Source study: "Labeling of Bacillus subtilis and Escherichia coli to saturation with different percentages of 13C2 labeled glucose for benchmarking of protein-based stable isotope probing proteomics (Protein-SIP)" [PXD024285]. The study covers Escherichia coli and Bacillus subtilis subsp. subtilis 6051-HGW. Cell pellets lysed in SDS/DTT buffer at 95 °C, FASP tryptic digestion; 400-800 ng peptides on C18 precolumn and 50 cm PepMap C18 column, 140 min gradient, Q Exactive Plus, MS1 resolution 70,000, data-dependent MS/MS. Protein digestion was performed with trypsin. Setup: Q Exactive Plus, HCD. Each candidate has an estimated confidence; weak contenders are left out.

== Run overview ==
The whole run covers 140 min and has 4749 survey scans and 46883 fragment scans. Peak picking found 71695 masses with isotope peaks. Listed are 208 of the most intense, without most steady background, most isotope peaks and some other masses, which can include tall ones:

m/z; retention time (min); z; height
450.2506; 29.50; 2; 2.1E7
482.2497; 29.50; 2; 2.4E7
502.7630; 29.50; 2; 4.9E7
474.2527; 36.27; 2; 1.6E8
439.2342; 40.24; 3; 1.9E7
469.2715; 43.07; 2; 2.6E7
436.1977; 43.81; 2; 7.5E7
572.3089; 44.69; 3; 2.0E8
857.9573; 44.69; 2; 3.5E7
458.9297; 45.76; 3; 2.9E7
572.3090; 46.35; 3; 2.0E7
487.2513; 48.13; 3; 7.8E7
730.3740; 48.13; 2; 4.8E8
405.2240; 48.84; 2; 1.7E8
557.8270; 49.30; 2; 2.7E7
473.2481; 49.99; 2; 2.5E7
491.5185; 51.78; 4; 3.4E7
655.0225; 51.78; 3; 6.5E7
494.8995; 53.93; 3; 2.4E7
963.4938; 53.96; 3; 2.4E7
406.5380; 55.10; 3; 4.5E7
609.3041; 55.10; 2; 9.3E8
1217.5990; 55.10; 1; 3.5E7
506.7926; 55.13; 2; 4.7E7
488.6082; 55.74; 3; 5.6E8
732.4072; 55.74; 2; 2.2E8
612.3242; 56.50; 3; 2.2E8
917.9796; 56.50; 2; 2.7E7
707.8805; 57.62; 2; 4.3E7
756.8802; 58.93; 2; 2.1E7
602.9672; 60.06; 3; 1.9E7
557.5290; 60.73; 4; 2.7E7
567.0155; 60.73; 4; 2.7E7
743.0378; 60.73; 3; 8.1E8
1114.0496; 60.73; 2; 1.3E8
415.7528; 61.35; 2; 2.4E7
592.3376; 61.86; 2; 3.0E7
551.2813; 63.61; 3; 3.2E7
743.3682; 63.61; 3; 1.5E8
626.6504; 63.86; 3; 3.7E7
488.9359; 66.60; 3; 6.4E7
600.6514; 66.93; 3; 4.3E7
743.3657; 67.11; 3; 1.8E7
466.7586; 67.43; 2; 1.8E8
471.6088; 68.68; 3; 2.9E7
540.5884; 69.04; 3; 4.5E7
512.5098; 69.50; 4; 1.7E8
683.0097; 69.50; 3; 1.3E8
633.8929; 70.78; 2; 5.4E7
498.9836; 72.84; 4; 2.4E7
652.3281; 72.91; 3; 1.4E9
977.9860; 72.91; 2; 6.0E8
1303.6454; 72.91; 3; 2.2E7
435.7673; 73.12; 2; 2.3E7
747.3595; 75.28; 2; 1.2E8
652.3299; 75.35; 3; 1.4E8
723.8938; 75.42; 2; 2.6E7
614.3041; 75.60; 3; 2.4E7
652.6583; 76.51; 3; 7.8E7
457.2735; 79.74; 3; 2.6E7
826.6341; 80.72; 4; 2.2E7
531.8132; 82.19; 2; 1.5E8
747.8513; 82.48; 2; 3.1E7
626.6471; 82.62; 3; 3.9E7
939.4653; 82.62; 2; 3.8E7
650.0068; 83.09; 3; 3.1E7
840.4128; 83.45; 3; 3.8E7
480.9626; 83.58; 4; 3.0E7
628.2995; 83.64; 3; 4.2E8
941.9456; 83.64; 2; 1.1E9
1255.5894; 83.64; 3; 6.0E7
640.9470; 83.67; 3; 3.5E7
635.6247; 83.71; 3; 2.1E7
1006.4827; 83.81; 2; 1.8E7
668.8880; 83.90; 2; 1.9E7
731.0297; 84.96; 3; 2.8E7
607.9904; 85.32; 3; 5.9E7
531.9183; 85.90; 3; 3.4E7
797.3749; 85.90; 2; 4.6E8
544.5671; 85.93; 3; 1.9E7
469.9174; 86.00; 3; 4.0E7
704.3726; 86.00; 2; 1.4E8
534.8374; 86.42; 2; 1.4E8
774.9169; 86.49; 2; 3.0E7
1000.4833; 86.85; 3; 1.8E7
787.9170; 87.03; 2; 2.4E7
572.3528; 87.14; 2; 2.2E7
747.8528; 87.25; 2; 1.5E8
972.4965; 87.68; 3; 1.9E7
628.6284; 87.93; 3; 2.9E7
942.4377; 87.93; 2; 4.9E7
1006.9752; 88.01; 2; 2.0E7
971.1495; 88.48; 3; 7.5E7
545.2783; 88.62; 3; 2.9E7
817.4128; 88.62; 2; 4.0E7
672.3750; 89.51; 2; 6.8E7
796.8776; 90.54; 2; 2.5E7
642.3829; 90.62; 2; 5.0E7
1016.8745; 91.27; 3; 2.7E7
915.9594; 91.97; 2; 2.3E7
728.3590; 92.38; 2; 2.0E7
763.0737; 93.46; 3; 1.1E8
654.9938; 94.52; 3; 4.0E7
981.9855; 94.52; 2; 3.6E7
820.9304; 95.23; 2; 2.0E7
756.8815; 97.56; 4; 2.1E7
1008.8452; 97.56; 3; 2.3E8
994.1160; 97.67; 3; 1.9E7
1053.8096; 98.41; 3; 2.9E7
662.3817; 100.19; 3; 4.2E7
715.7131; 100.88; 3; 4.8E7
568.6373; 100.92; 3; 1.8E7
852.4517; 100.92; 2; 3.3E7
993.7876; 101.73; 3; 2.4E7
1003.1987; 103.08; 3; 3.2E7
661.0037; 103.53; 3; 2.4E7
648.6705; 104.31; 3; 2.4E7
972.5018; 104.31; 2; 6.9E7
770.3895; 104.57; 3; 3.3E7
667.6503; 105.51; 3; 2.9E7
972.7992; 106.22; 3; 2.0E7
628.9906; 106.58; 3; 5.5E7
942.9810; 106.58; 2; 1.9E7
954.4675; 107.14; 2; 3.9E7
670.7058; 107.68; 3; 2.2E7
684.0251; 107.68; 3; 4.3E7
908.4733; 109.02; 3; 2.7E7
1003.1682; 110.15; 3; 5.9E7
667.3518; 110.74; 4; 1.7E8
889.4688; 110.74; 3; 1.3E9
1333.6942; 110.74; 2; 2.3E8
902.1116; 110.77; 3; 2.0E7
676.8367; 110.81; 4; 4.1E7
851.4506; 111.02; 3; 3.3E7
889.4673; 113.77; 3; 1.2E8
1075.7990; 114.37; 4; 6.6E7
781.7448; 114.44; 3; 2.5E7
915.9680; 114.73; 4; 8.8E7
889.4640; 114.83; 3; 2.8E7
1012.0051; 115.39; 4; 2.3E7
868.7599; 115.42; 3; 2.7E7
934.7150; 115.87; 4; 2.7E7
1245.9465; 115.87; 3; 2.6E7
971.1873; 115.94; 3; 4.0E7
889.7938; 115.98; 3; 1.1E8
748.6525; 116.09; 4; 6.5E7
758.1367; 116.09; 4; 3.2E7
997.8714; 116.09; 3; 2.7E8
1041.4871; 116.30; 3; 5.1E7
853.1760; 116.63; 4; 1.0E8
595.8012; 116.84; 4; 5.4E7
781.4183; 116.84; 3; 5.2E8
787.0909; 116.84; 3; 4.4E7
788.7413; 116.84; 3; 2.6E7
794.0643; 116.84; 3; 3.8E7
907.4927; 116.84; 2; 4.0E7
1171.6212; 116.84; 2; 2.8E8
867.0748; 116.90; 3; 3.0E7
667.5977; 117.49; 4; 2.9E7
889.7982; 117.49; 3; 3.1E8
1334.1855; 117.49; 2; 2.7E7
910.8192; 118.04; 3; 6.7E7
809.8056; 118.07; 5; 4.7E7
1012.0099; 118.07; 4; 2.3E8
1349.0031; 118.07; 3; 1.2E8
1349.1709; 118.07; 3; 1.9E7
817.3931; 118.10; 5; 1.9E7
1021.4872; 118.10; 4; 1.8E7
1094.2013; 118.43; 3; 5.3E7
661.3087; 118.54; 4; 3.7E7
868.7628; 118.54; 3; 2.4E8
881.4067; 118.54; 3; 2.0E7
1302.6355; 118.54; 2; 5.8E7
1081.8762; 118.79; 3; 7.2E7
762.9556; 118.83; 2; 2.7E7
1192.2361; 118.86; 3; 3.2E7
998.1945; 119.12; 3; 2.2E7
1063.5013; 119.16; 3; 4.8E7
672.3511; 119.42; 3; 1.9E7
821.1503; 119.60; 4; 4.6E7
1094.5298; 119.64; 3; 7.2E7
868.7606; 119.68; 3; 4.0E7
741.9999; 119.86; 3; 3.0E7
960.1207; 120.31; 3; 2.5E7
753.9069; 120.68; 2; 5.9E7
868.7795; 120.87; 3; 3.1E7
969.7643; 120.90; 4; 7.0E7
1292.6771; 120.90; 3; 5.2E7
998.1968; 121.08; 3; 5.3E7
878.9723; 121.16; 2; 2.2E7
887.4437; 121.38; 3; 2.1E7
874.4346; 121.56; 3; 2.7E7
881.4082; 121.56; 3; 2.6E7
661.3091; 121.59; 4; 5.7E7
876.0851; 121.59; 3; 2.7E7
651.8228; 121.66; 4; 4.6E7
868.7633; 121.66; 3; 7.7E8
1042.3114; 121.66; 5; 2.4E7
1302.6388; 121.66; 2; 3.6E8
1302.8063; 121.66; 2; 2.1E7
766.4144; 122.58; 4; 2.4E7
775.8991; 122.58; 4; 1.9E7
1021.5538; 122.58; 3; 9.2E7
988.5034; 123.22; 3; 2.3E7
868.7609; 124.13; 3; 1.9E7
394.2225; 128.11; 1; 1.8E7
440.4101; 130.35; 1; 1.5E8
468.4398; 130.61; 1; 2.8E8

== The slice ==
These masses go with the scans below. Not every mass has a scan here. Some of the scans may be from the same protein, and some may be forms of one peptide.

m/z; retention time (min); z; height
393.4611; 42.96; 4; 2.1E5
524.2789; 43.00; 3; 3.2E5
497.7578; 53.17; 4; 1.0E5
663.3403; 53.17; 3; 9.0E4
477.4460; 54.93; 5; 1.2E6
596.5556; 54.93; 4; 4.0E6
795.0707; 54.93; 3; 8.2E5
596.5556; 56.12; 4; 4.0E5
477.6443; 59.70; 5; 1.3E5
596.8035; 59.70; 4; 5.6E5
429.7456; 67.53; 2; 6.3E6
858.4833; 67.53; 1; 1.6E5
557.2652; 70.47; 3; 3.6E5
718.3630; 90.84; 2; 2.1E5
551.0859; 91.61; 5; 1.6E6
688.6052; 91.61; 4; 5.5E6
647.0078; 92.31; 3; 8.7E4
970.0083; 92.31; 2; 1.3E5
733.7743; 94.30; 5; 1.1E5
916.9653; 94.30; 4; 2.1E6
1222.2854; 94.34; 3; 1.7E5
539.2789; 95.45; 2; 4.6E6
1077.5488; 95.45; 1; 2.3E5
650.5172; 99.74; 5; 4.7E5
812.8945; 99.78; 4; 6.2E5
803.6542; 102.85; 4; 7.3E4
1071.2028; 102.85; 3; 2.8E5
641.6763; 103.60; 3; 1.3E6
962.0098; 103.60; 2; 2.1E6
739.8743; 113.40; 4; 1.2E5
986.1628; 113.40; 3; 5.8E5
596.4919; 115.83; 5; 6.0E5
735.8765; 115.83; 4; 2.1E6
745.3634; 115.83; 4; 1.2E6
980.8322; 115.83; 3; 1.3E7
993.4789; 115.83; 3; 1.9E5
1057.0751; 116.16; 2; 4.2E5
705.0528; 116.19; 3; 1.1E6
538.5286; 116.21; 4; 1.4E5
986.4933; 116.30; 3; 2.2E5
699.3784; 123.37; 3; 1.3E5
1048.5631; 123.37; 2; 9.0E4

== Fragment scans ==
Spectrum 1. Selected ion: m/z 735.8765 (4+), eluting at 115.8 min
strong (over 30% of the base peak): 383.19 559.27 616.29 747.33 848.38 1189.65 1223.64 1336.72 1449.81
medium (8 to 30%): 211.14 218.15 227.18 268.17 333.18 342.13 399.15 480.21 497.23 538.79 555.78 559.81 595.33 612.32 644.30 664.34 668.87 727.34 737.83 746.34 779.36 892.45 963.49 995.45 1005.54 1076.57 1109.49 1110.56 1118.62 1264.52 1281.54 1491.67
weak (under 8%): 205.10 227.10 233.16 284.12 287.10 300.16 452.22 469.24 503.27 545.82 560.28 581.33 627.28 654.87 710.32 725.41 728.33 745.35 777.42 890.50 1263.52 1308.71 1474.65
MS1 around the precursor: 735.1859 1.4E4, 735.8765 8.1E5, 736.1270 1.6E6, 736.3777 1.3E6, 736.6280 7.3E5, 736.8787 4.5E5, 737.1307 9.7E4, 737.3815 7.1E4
Top hit: LIGELNHIDLAFLPIGDNFTMGPEDAK, probability 0.99
Matched peaks:
ion	m/z
y6	616.29
y8	848.38
y7	747.33
b12	1336.72
b11	1189.65
b13	1449.81
int. PIGD	383.19
y5	559.27
y14²⁺	746.34
int. PIGDN	497.23
y12	1281.54
y2	218.15
b11²⁺	595.33
y9	995.45
b12²⁺	668.87
int. LP	211.14
b9	1005.54
b2	227.18
int. PIGDNF	644.30
y3	333.18
int. PIG	268.17
y14-NH3²⁺	737.83
b10	1118.62
int. GPED	399.15
b10²⁺	559.81
y12-NH3	1264.52
y14	1491.67
int. PED	342.13
y10	1109.49
b7	777.42
b8	890.50
y14-NH3	1474.65
int. GDN	287.10
b13²⁺	725.41
b9²⁺	503.27
int. GPE	284.12
int. IGE	300.16
int. PE	227.10

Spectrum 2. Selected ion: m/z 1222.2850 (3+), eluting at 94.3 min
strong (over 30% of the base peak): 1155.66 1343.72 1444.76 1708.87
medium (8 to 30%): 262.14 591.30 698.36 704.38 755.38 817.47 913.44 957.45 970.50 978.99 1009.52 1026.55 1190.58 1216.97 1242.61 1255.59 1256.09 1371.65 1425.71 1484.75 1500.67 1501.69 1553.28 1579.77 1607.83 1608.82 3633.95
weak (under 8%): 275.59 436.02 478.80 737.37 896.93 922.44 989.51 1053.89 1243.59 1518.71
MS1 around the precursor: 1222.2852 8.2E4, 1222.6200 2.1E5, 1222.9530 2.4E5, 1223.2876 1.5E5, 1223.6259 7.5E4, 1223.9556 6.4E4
Top hit: LTQAFHGSAITDEENKTITYTGMPAGILLTVEDK, probability 0.99
Matched peaks:
ion	m/z
y11	1155.66
y16	1708.87
y13	1343.72
y14	1444.76
b23²⁺ isotope	1256.09
y15 isotope	1608.82
y15	1607.83
b10	1026.55
y5	591.30
b14	1500.67
b12	1242.61
y6	704.38
b6	698.36
b23²⁺	1255.59
y2	262.14
b18²⁺	978.99
y7	817.47
b9	913.44
b7	755.38
b30-NH3²⁺	1579.77
b13	1371.65
b10-NH3	1009.52
b7-H2O	737.37
b17²⁺	922.44

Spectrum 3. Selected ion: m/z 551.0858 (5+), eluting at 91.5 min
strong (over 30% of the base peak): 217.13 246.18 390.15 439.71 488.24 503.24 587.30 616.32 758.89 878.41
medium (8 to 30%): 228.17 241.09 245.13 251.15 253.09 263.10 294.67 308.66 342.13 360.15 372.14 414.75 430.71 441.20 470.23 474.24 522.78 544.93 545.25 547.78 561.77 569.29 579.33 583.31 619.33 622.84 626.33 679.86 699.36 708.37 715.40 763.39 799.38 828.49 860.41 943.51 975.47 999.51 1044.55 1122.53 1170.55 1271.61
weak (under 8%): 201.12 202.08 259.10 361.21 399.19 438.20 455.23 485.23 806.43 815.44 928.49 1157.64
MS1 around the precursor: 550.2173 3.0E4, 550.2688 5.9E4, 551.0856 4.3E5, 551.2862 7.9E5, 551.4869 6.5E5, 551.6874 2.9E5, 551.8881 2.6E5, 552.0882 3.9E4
Top hit: DHHIIFDPFLTGNSLTDIKPEDVK, probability 0.99
Matched peaks:
ion	m/z
y2	246.18
b8²⁺	488.24
y5	587.30
b7	878.41
b7²⁺	439.71
b4	503.24
b3	390.15
y14²⁺	758.89
int. PF-CO	217.13
b5	616.32
b9²⁺	561.77
y9	1044.55
y13²⁺	708.37
int. PED	342.13
y6	715.40
b9	1122.53
y7	828.49
y8	943.51
b6	763.39
b3-H2O	372.14
b2	253.09
y5-H2O	569.29
y12²⁺	679.86
int. FD	263.10
b8	975.47
y2-H2O	228.17
y7²⁺	414.75
y11²⁺	622.84
int. PF	245.13
b7-H2O	860.41
y9²⁺	522.78
int. KPED	470.23
int. PEDV	441.20
y10²⁺	579.33
int. HI	251.15
int. GNS-H2O	241.09
b7-H2O²⁺	430.71
int. FDP	360.15
b5²⁺	308.66
int. SL	201.12
int. GNS	259.10
y15²⁺	815.44
int. NS	202.08
y3	361.21
y10	1157.64
y15-H2O²⁺	806.43
y17-H2O²⁺	928.49
b4-H2O	485.23

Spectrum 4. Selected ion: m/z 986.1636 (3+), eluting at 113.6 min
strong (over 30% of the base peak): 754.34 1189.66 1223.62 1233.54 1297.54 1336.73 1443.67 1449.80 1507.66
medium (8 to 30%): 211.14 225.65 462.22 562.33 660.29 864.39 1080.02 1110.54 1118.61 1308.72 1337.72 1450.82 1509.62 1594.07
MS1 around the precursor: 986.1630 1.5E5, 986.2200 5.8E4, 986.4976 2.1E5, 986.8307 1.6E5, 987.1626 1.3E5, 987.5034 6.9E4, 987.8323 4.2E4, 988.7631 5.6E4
Against scan 1, this peptide measures about 15.99 Da heavier. Recurring here: that scan's b10, b11, b12 and b13. Shifted by that mass, divided by the ion's charge: scan 1's y8 to 864.39, y12 to 1297.54, y14 to 1507.66, y14²⁺ to 754.34.
Top hit: LIGELNHIDLAFLPIGDNFTM(ox)GPEDAK, probability 0.90
Matched peaks:
ion	m/z
y14²⁺	754.34
b13	1449.80
y14	1507.66
b12	1336.73
b11	1189.66
y14-CH4SO	1443.67
y12	1297.54
y12-CH4SO	1233.54
y8	864.39
b10	1118.61
y4	462.22
int. LP	211.14

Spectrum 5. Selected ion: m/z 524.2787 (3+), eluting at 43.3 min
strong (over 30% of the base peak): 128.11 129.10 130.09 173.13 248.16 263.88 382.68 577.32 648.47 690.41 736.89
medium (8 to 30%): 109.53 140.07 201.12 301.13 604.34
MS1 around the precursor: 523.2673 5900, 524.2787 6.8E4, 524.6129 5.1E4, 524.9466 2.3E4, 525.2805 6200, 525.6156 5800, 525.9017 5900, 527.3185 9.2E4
Top hit: VTYHGHSVITVETK, probability 0.90
Matched peaks:
ion	m/z
y2	248.16
y6	690.41
y5	577.32
a2	173.13
y1-H2O	129.10
y1-NH3	130.09
b7-H2O²⁺	382.68
int. YH	301.13
b2	201.12

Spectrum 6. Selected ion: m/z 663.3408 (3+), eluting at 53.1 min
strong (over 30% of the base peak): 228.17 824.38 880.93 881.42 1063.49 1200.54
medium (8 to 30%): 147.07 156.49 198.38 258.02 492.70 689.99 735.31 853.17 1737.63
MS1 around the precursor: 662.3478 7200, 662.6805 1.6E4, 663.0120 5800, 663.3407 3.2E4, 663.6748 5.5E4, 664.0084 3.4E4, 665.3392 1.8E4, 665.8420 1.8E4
Top hit: VKLTQAFHGSAITDEENK, probability 0.90
Matched peaks:
ion	m/z
y16²⁺ isotope	881.42
y15²⁺	824.38
b2	228.17
y11	1200.54
y16²⁺	880.93
y10	1063.49
y6	735.31

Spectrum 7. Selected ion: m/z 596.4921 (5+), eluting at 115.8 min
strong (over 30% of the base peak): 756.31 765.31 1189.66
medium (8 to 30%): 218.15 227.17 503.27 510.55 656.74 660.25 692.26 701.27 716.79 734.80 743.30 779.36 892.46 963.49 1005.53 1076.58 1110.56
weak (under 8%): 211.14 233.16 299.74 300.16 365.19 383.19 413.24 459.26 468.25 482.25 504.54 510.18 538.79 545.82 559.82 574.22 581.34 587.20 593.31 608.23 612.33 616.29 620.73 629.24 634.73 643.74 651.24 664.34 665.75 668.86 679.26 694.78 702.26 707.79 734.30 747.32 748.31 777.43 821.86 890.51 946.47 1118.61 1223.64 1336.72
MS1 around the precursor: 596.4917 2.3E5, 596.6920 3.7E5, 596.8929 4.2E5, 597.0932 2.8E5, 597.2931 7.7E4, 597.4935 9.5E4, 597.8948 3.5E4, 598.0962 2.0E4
Relative to scan 1, the neutral mass is about 37.95 Da heavier. Recurring here: that scan's b9, b9²⁺, b10, b10²⁺, b11, b12, b12²⁺ and y2. Shifted by that mass, divided by the ion's charge: scan 1's y14²⁺ to 765.31.
Top hit: LIGELNHIDLAFLPIGDNFTMGPEDAK plus a calcium ion in place of two protons (+37.947 Da), site not determined, probability 0.90
Matched peaks:
ion	m/z
y14²⁺	765.31
b11	1189.66
y14-H2O²⁺	756.31
y12²⁺	660.25
y13²⁺	716.79
b9	1005.53
y2	218.15
b2	227.17
b9²⁺	503.27
b10	1118.61
y10²⁺	574.22
b12	1336.72
b10²⁺	559.82
int. PIGD	383.19
b7	777.43
y13-H2O²⁺	707.79
y12-H2O²⁺	651.24
y15²⁺	821.86
int. LP	211.14
b8	890.51
int. IGE	300.16
b4	413.24
int. LNH	365.19
b12²⁺	668.86

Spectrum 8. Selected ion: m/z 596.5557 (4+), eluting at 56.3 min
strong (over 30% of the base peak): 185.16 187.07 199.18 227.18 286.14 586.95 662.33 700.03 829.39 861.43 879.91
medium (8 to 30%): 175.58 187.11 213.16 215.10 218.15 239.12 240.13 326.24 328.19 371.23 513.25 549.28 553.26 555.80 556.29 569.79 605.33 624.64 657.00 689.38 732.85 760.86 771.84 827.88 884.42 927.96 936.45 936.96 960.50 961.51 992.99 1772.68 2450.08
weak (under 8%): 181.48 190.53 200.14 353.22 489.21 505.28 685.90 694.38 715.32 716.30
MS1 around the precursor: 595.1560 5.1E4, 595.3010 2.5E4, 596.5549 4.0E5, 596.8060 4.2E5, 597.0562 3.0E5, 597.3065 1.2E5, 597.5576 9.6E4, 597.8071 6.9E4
Top hit: ADVILLTHGHNDHVGDTEQIAK, probability 0.99
Matched peaks:
ion	m/z
y8	861.43
y18³⁺	662.33
b3	286.14
y16²⁺	879.91
b2	187.07
int. VI-CO	185.16
int. IL-CO	199.18
int. IL	227.18
y15²⁺	829.39
y16³⁺	586.95
y19³⁺	700.03
y17³⁺	624.64
y9	960.50
y2	218.15
int. VI	213.16
int. DVI	328.19
y6	689.38
y18²⁺	992.99
int. DV-CO	187.11
y14²⁺	760.86
y15³⁺	553.26
y10²⁺	549.28
int. DV	215.10
y17²⁺	936.45
int. VIL	326.24
int. TH	239.12
y2-H2O	200.14

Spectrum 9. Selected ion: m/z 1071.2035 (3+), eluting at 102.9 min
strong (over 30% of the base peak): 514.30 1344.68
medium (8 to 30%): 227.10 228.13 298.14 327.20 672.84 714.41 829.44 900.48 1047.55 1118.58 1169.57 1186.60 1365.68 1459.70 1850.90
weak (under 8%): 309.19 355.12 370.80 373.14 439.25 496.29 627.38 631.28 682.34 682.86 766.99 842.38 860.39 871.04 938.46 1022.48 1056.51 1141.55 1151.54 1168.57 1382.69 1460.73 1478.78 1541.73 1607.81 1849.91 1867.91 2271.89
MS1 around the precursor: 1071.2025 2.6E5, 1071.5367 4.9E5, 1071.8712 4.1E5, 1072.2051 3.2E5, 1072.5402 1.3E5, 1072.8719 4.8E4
Top hit: QVVPVHYN(deam)TFPVIEQDPEAFADSLPGGVGK, probability 0.85
Matched peaks:
ion	m/z
y6	514.30
y14	1344.68
y10	900.48
b10-NH3	1169.57
y14²⁺	672.84
y11	1047.55
b12-NH3	1365.68
int. PEA	298.14
int. PE	227.10
b2	228.13
y8	714.41
y15	1459.70
y9	829.44
b3	327.20
b16-NH3	1850.90
y12	1118.58
b10-H2O	1168.57
int. PVIEQD	682.34
b16	1867.91
b13-NH3	1478.78
y7	627.38
b9-NH3	1022.48
b16-H2O	1849.91
b14-NH3	1607.81
int. EQD-H2O	355.12
int. PVIE	439.25
b12-H2O²⁺	682.86
int. EQD	373.14
b3-H2O	309.19

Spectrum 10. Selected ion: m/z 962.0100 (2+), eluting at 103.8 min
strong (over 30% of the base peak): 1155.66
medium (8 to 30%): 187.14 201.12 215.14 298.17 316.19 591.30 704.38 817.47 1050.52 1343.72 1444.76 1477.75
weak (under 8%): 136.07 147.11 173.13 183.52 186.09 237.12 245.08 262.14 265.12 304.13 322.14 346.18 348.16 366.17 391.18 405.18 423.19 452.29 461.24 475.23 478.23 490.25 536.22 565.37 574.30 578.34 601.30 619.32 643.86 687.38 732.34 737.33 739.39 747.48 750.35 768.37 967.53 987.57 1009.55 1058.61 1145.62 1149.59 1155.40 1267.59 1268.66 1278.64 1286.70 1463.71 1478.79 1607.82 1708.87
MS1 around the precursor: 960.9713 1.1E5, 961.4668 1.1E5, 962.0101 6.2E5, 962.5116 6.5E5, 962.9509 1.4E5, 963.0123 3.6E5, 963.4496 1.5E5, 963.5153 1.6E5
Relative to scan 2, this peptide measures about 1741.83 Da lighter. Shared peaks include that scan's y5, y6, y7, y11, y13, y14, y15 and y16.
Top hit: TITYTGMPAGILLTVEDK, probability 0.99
Matched peaks:
ion	m/z
y11	1155.66
y13	1343.72
a2	187.14
y14	1444.76
b2	215.14
b3-H2O	298.17
y6	704.38
b3	316.19
y7	817.47
y5	591.30
int. TY-CO	237.12
y12	1286.70
int. TY	265.12
b7-H2O	750.35
y9	987.57
b4-H2O	461.24
y16	1708.87
int. PAGILL	565.37
y4	490.25
y15	1607.82
y3	391.18
y11²⁺	578.34
int. ED	245.08
int. YTG	322.14
int. TYTG	423.19
int. TYT-H2O	348.16
y2	262.14
y10	1058.61
Y immonium	136.07
y1	147.11
int. TYT	366.17
int. YTG-H2O	304.13
b6-H2O	619.32
int. PAGIL	452.29
b7	768.37
y12²⁺	643.86
Apparently also in the isolation window: SLEEGQEVSFEIVEGNR (2+), giving b2 201.12, y3 346.18, y4 475.23, y5 574.30, y6 687.38, y9 1050.52, y10 1149.59, y11 1278.64, y13 1463.71

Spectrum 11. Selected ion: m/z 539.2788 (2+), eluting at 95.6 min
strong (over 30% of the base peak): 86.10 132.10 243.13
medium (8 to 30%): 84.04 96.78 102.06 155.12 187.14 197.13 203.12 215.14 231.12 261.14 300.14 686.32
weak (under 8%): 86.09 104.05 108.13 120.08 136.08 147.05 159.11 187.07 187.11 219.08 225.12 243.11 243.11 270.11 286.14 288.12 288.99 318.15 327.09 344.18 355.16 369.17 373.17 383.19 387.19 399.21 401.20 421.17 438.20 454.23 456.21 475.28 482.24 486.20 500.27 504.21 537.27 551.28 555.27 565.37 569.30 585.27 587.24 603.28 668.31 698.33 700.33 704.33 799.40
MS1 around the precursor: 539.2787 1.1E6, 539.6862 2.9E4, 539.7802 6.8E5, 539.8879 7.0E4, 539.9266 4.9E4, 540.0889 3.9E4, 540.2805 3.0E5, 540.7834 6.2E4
Top hit: VMSVGETIEL, probability 0.99
Matched peaks:
ion	m/z
L/I immonium	86.10
y2-H2O	243.13
y1	132.10
int. TI-H2O	197.13
E immonium	102.06
a2	203.12
E-H2O immonium	84.04
y2	261.14
b3-H2O	300.14
b2	231.12
int. TI-CO	187.14
b7-H2O	686.32
int. TI	215.14
int. ETI	344.18
b4-H2O	399.21
int. GET	288.12
int. VGE	286.14
b3	318.15
int. GET-H2O	270.11
M immonium	104.05
b7	704.33
int. GE	187.07
b6-H2O	585.27
int. SVGE	373.17
b8-H2O	799.40
int. VGET	387.19
int. GETI	401.20
y4	475.28
b6	603.28
int. MS	219.08
int. SV-CO	159.11
int. SV	187.11

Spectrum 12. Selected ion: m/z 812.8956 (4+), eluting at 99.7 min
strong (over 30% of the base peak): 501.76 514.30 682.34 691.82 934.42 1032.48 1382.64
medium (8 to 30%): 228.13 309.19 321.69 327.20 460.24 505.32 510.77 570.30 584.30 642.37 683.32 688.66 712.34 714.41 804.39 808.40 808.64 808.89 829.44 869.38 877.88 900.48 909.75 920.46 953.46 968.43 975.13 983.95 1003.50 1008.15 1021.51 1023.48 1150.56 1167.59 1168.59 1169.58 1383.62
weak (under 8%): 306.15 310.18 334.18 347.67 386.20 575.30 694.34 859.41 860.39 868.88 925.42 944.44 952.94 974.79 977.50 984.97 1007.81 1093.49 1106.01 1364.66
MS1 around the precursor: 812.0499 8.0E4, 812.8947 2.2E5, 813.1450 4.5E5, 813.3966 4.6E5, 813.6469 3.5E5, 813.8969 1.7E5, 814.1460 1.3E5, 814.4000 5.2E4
Top hit: QVVPVHYNTFPVIEQDPEAFADSLPGGVGK and a calcium ion in place of two protons (+37.947 Da), position not fixed by the fragments, probability 0.40
Matched peaks:
ion	m/z
y20²⁺	1032.48
y6	514.30
y18²⁺	934.42
b9-H2O²⁺	510.77
y20-H2O²⁺	1023.48
b9-NH3	1021.51
b2	228.13
y8	714.41
b6-H2O²⁺	321.69
b10-NH3	1168.59
p-NH3⁴⁺	808.64
y9	829.44
b8-H2O²⁺	460.24
b3-H2O	309.19
b10-H2O	1167.59
y19²⁺	983.95
int. PVHYNT	712.34
y27³⁺ isotope	975.13
p-NH3⁴⁺ isotope	808.89
y10	900.48
y17-H2O²⁺ isotope	869.38
y17²⁺	877.88
b6-H2O	642.37
b8-NH3	920.46
b10-H2O²⁺	584.30
b5-H2O	505.32
b3	327.20
p-H2O⁴⁺	808.40
b16-NH3²⁺	944.44
y17-H2O²⁺	868.88
y21²⁺	1106.01
b3-NH3	310.18
b16²⁺	952.94
y27³⁺	974.79
y18-H2O²⁺	925.42
y28³⁺	1007.81

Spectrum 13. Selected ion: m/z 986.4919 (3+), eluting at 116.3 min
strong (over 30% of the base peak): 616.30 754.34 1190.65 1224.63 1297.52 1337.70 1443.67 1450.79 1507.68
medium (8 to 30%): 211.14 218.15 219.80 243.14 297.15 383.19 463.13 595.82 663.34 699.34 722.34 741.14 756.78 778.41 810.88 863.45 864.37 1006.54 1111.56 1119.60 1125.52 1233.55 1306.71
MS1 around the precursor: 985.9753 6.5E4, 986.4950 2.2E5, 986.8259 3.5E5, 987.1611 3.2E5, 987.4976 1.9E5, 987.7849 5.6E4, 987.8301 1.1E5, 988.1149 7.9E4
Against scan 4, the neutral mass is about 0.98 Da heavier. Shared peaks include that scan's y8, y12, y14 and y14²⁺. Shifted by that mass: scan 4's b10 to 1119.60, b11 to 1190.65, b12 to 1337.70, b13 to 1450.79.
Top hit: LIGELN(deam)HIDLAFLPIGDNFTM(ox)GPEDAK, probability 0.80
Matched peaks:
ion	m/z
y14	1507.68
b13	1450.79
y14²⁺	754.34
b12	1337.70
y12	1297.52
b11	1190.65
y14-CH4SO	1443.67
y6	616.30
int. LP	211.14
y8	864.37
y14-CH4SO²⁺	722.34
b11²⁺	595.82
b10	1119.60
y12-CH4SO	1233.55
y2	218.15
y15²⁺	810.88
b9	1006.54
b7	778.41
int. PIGD	383.19
int. EL	243.14

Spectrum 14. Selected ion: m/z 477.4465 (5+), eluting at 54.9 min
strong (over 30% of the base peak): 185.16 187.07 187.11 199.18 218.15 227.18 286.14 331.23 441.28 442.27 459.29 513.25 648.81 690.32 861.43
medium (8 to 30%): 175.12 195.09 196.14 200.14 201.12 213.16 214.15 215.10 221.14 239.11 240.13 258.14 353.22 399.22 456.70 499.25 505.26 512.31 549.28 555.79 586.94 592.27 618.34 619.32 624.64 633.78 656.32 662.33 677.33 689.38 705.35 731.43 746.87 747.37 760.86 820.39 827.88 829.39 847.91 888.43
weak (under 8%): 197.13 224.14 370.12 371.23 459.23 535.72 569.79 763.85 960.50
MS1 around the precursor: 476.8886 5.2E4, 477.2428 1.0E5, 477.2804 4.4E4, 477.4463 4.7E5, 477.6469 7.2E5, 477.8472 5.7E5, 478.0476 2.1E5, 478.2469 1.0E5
The same neutral mass as scan 8, in a different charge state. Recurring here: scan 8's y8, y9, y10²⁺, y14²⁺, y15²⁺, y16³⁺, y17³⁺ and y18³⁺.
Top hit: ADVILLTHGHNDHVGDTEQIAK, probability 0.99
Matched peaks:
ion	m/z
y2	218.15
int. VI-CO	185.16
int. DV-CO	187.11
y4-NH3	442.27
int. IL-CO	199.18
y3	331.23
b2	187.07
b3	286.14
y4	459.29
y8	861.43
int. IL	227.18
y4-H2O	441.28
int. DV	215.10
int. VI	213.16
y2-H2O	200.14
y14²⁺	760.86
y18³⁺	662.33
b4	399.22
int. TH	239.11
y17³⁺	624.64
y6	689.38
y10²⁺	549.28
y15-H2O²⁺	820.39
int. HG	195.09
y16³⁺	586.94
y2-NH3	201.12
a3	258.14
b5	512.31
y15²⁺	829.39
b16²⁺	847.91
y9	960.50
a4	371.23

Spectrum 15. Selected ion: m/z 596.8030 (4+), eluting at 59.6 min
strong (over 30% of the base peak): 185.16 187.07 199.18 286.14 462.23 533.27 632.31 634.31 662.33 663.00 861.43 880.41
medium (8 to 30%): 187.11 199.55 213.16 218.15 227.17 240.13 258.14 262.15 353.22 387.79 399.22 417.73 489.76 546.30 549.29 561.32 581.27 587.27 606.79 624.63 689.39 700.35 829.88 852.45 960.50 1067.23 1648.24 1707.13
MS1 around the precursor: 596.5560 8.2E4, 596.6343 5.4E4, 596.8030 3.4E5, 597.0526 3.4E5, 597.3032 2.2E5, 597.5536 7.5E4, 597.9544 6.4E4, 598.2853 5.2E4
Compared with scan 14, the neutral mass is about 0.99 Da heavier. Recurring here: scan 14's b2, b3, b4, y2, y6, y8, y9 and y10²⁺. Moved by the same mass, divided by the ion's charge: that scan's y15²⁺ to 829.88, y16³⁺ to 587.27.
Top hit: ADVILLTHGHN(deam)DHVGDTEQIAK, probability 0.90
Matched peaks:
ion	m/z
y8	861.43
b3	286.14
b2	187.07
y16²⁺	880.41
int. VI-CO	185.16
int. IL-CO	199.18
int. IL	227.17
y19³⁺	700.35
y9	960.50
y6	689.39
y15²⁺	829.88
y11²⁺	606.79
int. VI	213.16
y10²⁺	549.29
b4	399.22
a3	258.14
y16³⁺	587.27
y2	218.15

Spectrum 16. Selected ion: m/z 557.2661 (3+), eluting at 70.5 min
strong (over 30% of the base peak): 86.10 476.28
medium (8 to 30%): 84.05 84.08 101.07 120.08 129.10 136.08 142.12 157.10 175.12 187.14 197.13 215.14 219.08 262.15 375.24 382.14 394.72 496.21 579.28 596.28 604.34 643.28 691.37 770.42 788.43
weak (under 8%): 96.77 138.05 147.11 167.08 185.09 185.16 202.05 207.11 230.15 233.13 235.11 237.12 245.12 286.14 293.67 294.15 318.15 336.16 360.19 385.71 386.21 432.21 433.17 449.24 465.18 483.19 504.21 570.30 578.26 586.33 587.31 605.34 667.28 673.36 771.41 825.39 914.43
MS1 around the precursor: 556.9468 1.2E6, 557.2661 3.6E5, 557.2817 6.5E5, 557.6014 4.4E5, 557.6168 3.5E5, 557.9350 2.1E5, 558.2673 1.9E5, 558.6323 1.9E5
Top hit: TIFHAGDTALFSDM(ox)K, probability 0.99
Matched peaks:
ion	m/z
L/I immonium	86.10
y1-H2O	129.10
a2	187.14
F immonium	120.08
b2	215.14
y5	643.28
b2-H2O	197.13
K-NH3 immonium	84.08
y5-CH4SO	579.28
y4	496.21
y4-CH4SO	432.21
y2	294.15
y2-CH4SO	230.15
b9	914.43
b8-H2O	825.39
b5	570.30
y1	147.11

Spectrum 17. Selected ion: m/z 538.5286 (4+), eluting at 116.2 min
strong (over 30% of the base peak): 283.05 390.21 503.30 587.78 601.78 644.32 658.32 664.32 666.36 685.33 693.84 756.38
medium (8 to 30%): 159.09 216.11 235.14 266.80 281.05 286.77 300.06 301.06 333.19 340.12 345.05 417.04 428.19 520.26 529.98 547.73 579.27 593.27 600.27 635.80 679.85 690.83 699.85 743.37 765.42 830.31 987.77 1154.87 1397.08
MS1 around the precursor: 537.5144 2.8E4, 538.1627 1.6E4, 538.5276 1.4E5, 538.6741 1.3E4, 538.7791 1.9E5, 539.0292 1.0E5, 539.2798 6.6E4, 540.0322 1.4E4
Top hit: QNNALVIAPNELAVYLGWK plus a calcium ion in place of two protons (+37.947 Da), site not determined, probability 0.90
Matched peaks:
ion	m/z
y3	390.21
y13²⁺	756.38
y4	503.30
y5	666.36
y11²⁺	664.32
y6	765.42
b4	428.19
W immonium	159.09
b3-NH3	340.12
y2	333.19
y12²⁺	699.85
y12-H2O²⁺	690.83
int. YLGW	520.26

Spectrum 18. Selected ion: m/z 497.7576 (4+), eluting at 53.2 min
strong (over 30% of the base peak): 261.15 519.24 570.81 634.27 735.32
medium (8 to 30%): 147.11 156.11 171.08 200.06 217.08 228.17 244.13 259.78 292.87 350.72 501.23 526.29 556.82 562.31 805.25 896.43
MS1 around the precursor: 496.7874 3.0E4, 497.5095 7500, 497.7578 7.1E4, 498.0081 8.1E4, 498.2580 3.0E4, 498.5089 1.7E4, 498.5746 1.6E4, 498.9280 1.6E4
Top hit: VKLTQAFHGSAITDEENK, probability 0.90
Matched peaks:
ion	m/z
b11²⁺	570.81
y5	634.27
y6	735.32
y2	261.15
y4	519.24
int. TD	217.08
b10-H2O²⁺	526.29
y4-H2O	501.23
y1	147.11
y2-NH3	244.13
b2	228.17

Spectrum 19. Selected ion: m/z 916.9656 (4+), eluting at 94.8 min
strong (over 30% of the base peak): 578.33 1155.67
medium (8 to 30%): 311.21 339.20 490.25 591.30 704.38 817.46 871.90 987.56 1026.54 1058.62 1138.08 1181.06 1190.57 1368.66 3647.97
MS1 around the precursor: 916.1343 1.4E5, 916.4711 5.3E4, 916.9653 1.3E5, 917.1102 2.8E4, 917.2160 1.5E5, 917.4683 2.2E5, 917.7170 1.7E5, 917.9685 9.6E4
The same neutral mass as scan 2, in a different charge state and at about the same time. Recurring here: scan 2's b10, y5, y6, y7 and y11.
Top hit: LTQAFHGSAITDEENKTITYTGMPAGILLTVEDK, probability 0.60
Matched peaks:
ion	m/z
y11	1155.67
y11²⁺	578.33
y6	704.38
y9	987.56
y7	817.46
y5	591.30
y10	1058.62
b10	1026.54
b22-H2O²⁺	1181.06
int. PAGI	339.20
y4	490.25

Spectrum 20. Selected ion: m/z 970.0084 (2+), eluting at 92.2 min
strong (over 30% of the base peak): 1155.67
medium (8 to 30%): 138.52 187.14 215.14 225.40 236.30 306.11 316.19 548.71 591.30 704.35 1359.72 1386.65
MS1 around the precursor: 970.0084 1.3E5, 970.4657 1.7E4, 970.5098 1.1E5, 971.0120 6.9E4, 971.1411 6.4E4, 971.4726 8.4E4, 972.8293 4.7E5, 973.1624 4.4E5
Relative to scan 10, this peptide measures about 16.00 Da heavier. Shared peaks include that scan's b2, b3, y5 and y11. Moved by the same mass: that scan's y13 to 1359.72.
Top hit: TITYTGM(ox)PAGILLTVEDK, probability 0.90
Matched peaks:
ion	m/z
y11	1155.67
b2	215.14
a2	187.14
y5	591.30
y13	1359.72
b3	316.19
int. TGM(ox)	306.11

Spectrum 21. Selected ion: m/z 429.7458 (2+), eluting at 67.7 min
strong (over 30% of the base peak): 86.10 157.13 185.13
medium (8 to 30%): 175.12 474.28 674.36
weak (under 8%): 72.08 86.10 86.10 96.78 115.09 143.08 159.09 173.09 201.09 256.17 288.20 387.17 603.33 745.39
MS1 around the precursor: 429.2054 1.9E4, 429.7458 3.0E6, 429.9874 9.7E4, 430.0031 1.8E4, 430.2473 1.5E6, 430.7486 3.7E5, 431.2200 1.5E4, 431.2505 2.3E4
Top hit: LAAEWLR, probability 0.99
Matched peaks:
ion	m/z
L/I immonium	86.10
a2	157.13
b2	185.13
y3	474.28
y1	175.12
y5	674.36
y4	603.33
int. AE-CO	173.09
W immonium	159.09
y2	288.20
b3	256.17
int. AE	201.09
int. AA-CO	115.09
int. AA	143.08
y6	745.39
int. AEW	387.17

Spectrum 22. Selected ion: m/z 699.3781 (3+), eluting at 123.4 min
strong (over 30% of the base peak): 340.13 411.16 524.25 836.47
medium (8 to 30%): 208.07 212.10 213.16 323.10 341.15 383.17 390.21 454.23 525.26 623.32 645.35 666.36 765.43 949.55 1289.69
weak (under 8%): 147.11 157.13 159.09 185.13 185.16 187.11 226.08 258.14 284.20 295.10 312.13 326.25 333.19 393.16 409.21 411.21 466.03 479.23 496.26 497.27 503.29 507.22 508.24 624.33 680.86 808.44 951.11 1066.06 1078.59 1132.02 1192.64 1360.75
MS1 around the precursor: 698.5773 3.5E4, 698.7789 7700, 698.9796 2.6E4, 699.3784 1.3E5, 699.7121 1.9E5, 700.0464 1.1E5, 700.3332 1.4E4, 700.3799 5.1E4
Relative to scan 17, the neutral mass is about 54.97 Da lighter. Recurring here: that scan's y2, y3, y4, y5 and y6.
Top hit: (pyro)-QNNALVIAPNELAVYLGWK, probability 0.99
Matched peaks:
ion	m/z
b4	411.16
b3	340.13
y7	836.47
b5	524.25
y5	666.36
y11²⁺	645.35
int. PNE	341.15
y6	765.43
a4	383.17
y11	1289.69
int. PN	212.10
b6	623.32
int. LV	213.16
y8	949.55
y3	390.21
b3-NH3	323.10
b2-H2O	208.07
int. PNEL	454.23
int. LV-CO	185.16
y9	1078.59
y10	1192.64
y4	503.29
int. ALV	284.20
b2	226.08
int. LVI	326.25
W immonium	159.09
y12²⁺	680.86
y1	147.11
y2	333.19
int. AL-CO	157.13
int. AL	185.13
b5-NH3	507.22
a3	312.13
b4-H2O	393.16

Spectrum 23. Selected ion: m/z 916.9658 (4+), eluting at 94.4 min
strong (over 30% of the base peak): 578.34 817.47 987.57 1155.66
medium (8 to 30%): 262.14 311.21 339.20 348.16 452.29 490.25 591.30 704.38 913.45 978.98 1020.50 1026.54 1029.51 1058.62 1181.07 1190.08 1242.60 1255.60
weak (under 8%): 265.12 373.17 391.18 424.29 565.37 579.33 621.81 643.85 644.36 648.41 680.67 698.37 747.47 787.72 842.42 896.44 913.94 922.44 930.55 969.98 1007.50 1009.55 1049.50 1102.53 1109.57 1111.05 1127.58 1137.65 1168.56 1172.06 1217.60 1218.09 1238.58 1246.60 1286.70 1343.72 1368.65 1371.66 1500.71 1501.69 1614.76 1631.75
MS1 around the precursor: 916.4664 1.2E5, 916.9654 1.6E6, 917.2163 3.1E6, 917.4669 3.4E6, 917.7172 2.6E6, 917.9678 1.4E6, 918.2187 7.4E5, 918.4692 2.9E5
The same neutral mass as scan 2, in a different charge state and at about the same time. The peaks in common include that scan's b18²⁺, b23²⁺, y2, y5, y6, y7, y11 and y13.
Top hit: LTQAFHGSAITDEENKTITYTGMPAGILLTVEDK, probability 0.99
Matched peaks:
ion	m/z
y11	1155.66
y11²⁺	578.34
y9	987.57
y7	817.47
y6	704.38
y5	591.30
b10	1026.54
y10	1058.62
b22²⁺	1190.08
b19-H2O²⁺	1020.50
int. PAGI	339.20
b9	913.45
b19²⁺	1029.51
b18²⁺	978.98
b22-H2O²⁺	1181.07
y2	262.14
b23²⁺	1255.60
int. PAGIL	452.29
y4	490.25
b12	1242.60
b23-H2O²⁺	1246.60
y13	1343.72
y3	391.18
b14	1500.71
b17²⁺	922.44
y8	930.55
y3-H2O	373.17
int. PAGILL	565.37
b13	1371.66
b6	698.37
b20-NH3²⁺	1102.53
b17-NH3²⁺	913.94
b11	1127.58
y12	1286.70
b18-H2O²⁺	969.98
b8	842.42
y11-H2O	1137.65
y12²⁺ isotope	644.36
b11-H2O	1109.57
int. TY	265.12
y12²⁺	643.85
b20²⁺	1111.05
b12²⁺	621.81

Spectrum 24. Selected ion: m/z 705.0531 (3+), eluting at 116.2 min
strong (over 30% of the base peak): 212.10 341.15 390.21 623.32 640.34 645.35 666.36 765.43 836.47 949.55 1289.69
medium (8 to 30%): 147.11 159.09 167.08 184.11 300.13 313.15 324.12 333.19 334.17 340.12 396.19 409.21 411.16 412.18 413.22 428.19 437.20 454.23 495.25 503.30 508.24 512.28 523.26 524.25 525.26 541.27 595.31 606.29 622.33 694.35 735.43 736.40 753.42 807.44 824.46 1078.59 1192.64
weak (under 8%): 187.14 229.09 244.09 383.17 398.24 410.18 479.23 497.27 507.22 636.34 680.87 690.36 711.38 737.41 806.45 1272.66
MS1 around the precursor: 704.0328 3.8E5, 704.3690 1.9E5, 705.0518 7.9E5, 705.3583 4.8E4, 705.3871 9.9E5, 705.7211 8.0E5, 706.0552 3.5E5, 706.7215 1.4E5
Against scan 22, this peptide measures about 17.03 Da heavier. Recurring here: scan 22's y6, y7, y8, y9, y10, y11, y11²⁺ and y12²⁺. Moved by the same mass: scan 22's b4 to 428.19, b5 to 541.27, b6 to 640.34.
Top hit: QNNALVIAPNELAVYLGWK, probability 0.99
Matched peaks:
ion	m/z
y7	836.47
int. PNE	341.15
y5	666.36
int. PN	212.10
b6	640.34
y11	1289.69
y6	765.43
y11²⁺	645.35
y3	390.21
b6-NH3	623.32
y8	949.55
b4-NH3	411.16
y4	503.30
y10	1192.64
y9	1078.59
b5-NH3	524.25
b5	541.27
b7-NH3	736.40
b3-NH3	340.12
int. APNE	412.18
b8-NH3	807.44
b8	824.46
int. PNELA	525.26
b7	753.42
int. PNEL	454.23
int. NNA	300.13
y2	333.19
int. NNAL	413.22
y1	147.11
b4	428.19
W immonium	159.09
b6-H2O	622.33
b5-H2O	523.26
int. AVY	334.17
int. PN-CO	184.11
int. NALV	398.24
y12²⁺	680.87
b8-H2O	806.45
y11-NH3	1272.66
int. NN	229.09
int. NE	244.09
b4-H2O	410.18
y11-H2O²⁺	636.34
y13²⁺	737.41

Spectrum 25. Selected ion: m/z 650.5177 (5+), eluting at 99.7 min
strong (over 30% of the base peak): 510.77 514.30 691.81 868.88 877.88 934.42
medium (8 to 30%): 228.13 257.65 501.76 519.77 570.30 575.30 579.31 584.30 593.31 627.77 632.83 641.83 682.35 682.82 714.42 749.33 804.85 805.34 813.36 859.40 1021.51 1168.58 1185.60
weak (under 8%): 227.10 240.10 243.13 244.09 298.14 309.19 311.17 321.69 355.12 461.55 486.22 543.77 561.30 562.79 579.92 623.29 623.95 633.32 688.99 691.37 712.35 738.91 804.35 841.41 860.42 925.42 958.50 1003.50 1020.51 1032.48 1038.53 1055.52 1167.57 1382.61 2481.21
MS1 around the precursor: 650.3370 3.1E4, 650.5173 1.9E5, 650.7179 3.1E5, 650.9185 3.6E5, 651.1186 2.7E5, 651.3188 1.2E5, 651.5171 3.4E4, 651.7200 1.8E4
Top hit: QVVPVHYNTFPVIEQDPEAFADSLPGGVGK + a calcium ion in place of two protons (+37.947 Da) (site open), probability 0.40
Matched peaks:
ion	m/z
y14²⁺	691.81
y6	514.30
y18²⁺	934.42
b9-H2O²⁺	510.77
y17-H2O²⁺	868.88
y17²⁺	877.88
b10-H2O²⁺	584.30
y16²⁺	813.36
b9²⁺	519.77
y16-NH3²⁺	804.85
y15²⁺	749.33
y14-H2O²⁺	682.82
b2	228.13
b11²⁺	641.83
b10²⁺	593.31
y6²⁺	257.65
b12-H2O²⁺	682.35
b9-NH3	1021.51
b10-NH3	1168.58
b10	1185.60
b11-H2O²⁺	632.83
y8	714.42
b9	1038.53
b11-NH3²⁺	633.32
y20²⁺	1032.48
int. QD	244.09
b3-H2O	309.19
y18-H2O²⁺	925.42
int. PGGV	311.17
int. IE	243.13
int. PVHYNT	712.35
y16-H2O²⁺	804.35
y14	1382.61
int. IEQD	486.22
b9-H2O	1020.51
b6-H2O²⁺	321.69
b12²⁺	691.37
b13-H2O²⁺	738.91

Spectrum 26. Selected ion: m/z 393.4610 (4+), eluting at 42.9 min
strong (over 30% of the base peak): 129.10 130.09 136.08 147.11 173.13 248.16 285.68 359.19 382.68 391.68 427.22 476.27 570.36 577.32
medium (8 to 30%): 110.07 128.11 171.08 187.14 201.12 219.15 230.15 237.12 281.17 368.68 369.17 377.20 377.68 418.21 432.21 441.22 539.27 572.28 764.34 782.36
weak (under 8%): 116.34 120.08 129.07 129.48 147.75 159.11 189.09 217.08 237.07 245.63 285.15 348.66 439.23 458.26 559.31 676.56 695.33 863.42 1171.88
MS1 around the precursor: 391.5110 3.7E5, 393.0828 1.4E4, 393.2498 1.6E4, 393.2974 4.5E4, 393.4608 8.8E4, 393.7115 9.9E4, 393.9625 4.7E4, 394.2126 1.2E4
Same neutral mass as scan 5, at another charge and at about the same time. The peaks in common include scan 5's b2, y2 and y5.
Top hit: VTYHGHSVITVETK, probability 0.99
Matched peaks:
ion	m/z
y3-H2O	359.19
y2	248.16
y1-H2O	129.10
y1	147.11
Y immonium	136.08
b7²⁺	391.68
y1-NH3	130.09
b7-H2O²⁺	382.68
y5	577.32
a2	173.13
y4	476.27
b7-H2O	764.34
y3	377.20
b7	782.36
b8-H2O²⁺	432.21
b8²⁺	441.22
y2-H2O	230.15
b2	201.12
H immonium	110.07
b10-H2O²⁺	539.27
y4-H2O	458.26
b8-H2O	863.42
b6	695.33
y5-H2O	559.31

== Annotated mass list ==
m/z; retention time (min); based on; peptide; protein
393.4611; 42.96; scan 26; VTYHGHSVITVETK; ytkL
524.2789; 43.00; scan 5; VTYHGHSVITVETK; ytkL
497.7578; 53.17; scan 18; VKLTQAFHGSAITDEENK; ytkL
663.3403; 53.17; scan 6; VKLTQAFHGSAITDEENK; ytkL
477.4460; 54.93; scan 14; ADVILLTHGHNDHVGDTEQIAK; ytkL
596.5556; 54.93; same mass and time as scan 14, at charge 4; ADVILLTHGHNDHVGDTEQIAK; ytkL
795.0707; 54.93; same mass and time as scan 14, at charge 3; ADVILLTHGHNDHVGDTEQIAK; ytkL
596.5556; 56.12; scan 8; ADVILLTHGHNDHVGDTEQIAK; ytkL
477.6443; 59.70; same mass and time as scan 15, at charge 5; ADVILLTHGHN(deam)DHVGDTEQIAK; ytkL
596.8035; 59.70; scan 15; ADVILLTHGHN(deam)DHVGDTEQIAK; ytkL
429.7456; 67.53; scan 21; LAAEWLR; ytkL
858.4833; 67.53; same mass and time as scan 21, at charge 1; LAAEWLR; ytkL
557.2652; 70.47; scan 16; TIFHAGDTALFSDM(ox)K; ytkL
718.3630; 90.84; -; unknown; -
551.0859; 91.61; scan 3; DHHIIFDPFLTGNSLTDIKPEDVK; ytkL
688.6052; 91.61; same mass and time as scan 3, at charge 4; DHHIIFDPFLTGNSLTDIKPEDVK; ytkL
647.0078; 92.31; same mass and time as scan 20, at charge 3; TITYTGM(ox)PAGILLTVEDK; ytkL
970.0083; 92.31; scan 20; TITYTGM(ox)PAGILLTVEDK; ytkL
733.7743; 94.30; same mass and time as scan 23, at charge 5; LTQAFHGSAITDEENKTITYTGMPAGILLTVEDK; ytkL
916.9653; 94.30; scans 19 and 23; LTQAFHGSAITDEENKTITYTGMPAGILLTVEDK; ytkL
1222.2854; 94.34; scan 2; LTQAFHGSAITDEENKTITYTGMPAGILLTVEDK; ytkL
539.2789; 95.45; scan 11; VMSVGETIEL; ytkL
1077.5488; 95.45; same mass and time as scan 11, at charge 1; VMSVGETIEL; ytkL
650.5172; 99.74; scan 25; QVVPVHYNTFPVIEQDPEAFADSLPGGVGK with a calcium ion in place of two protons (+37.947 Da); the site is not settled (only a guess); ytkL, if the peptide is right
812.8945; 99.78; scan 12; QVVPVHYNTFPVIEQDPEAFADSLPGGVGK + a calcium ion in place of two protons (+37.947 Da) (site open) (only a guess); ytkL, if the peptide is right
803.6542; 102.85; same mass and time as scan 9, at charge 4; QVVPVHYN(deam)TFPVIEQDPEAFADSLPGGVGK; ytkL
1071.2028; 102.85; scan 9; QVVPVHYN(deam)TFPVIEQDPEAFADSLPGGVGK; ytkL
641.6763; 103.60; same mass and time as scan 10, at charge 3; TITYTGMPAGILLTVEDK; ytkL
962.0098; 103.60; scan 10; TITYTGMPAGILLTVEDK; ytkL
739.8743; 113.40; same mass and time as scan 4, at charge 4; LIGELNHIDLAFLPIGDNFTM(ox)GPEDAK; ytkL
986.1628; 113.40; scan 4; LIGELNHIDLAFLPIGDNFTM(ox)GPEDAK; ytkL
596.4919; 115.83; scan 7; LIGELNHIDLAFLPIGDNFTMGPEDAK, carrying a calcium ion in place of two protons (+37.947 Da) at an undetermined site; ytkL
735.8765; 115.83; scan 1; LIGELNHIDLAFLPIGDNFTMGPEDAK; ytkL
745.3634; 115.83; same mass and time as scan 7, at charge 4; LIGELNHIDLAFLPIGDNFTMGPEDAK and a calcium ion in place of two protons (+37.947 Da), position not fixed by the fragments; ytkL
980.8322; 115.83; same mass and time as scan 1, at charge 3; LIGELNHIDLAFLPIGDNFTMGPEDAK; ytkL
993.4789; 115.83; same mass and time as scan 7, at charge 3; LIGELNHIDLAFLPIGDNFTMGPEDAK, carrying a calcium ion in place of two protons (+37.947 Da) at an undetermined site; ytkL
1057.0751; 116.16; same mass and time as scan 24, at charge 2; QNNALVIAPNELAVYLGWK; ytkL
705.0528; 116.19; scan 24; QNNALVIAPNELAVYLGWK; ytkL
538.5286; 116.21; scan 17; QNNALVIAPNELAVYLGWK with a calcium ion in place of two protons (+37.947 Da); the site is not settled; ytkL
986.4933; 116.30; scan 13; LIGELN(deam)HIDLAFLPIGDNFTM(ox)GPEDAK (uncertain); ytkL, if the peptide is right
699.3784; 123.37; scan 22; (pyro)-QNNALVIAPNELAVYLGWK; ytkL
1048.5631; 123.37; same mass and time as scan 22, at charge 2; (pyro)-QNNALVIAPNELAVYLGWK; ytkL

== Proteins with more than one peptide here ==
- Scans 1, 2, 3, 4, 5, 6, 7, 8, 9, 10, 11, 14, 15, 16, 17, 18, 20, 21, 22, 23, 24 and 26: 12 peptides of UPF0173 metal-dependent hydrolase YtkL (ytkL, Q795U4). These scans cover residues 3-81, 101-185 and 188-227 of its 227 residues. Scans 12, 13, 19 and 25 may belong here too.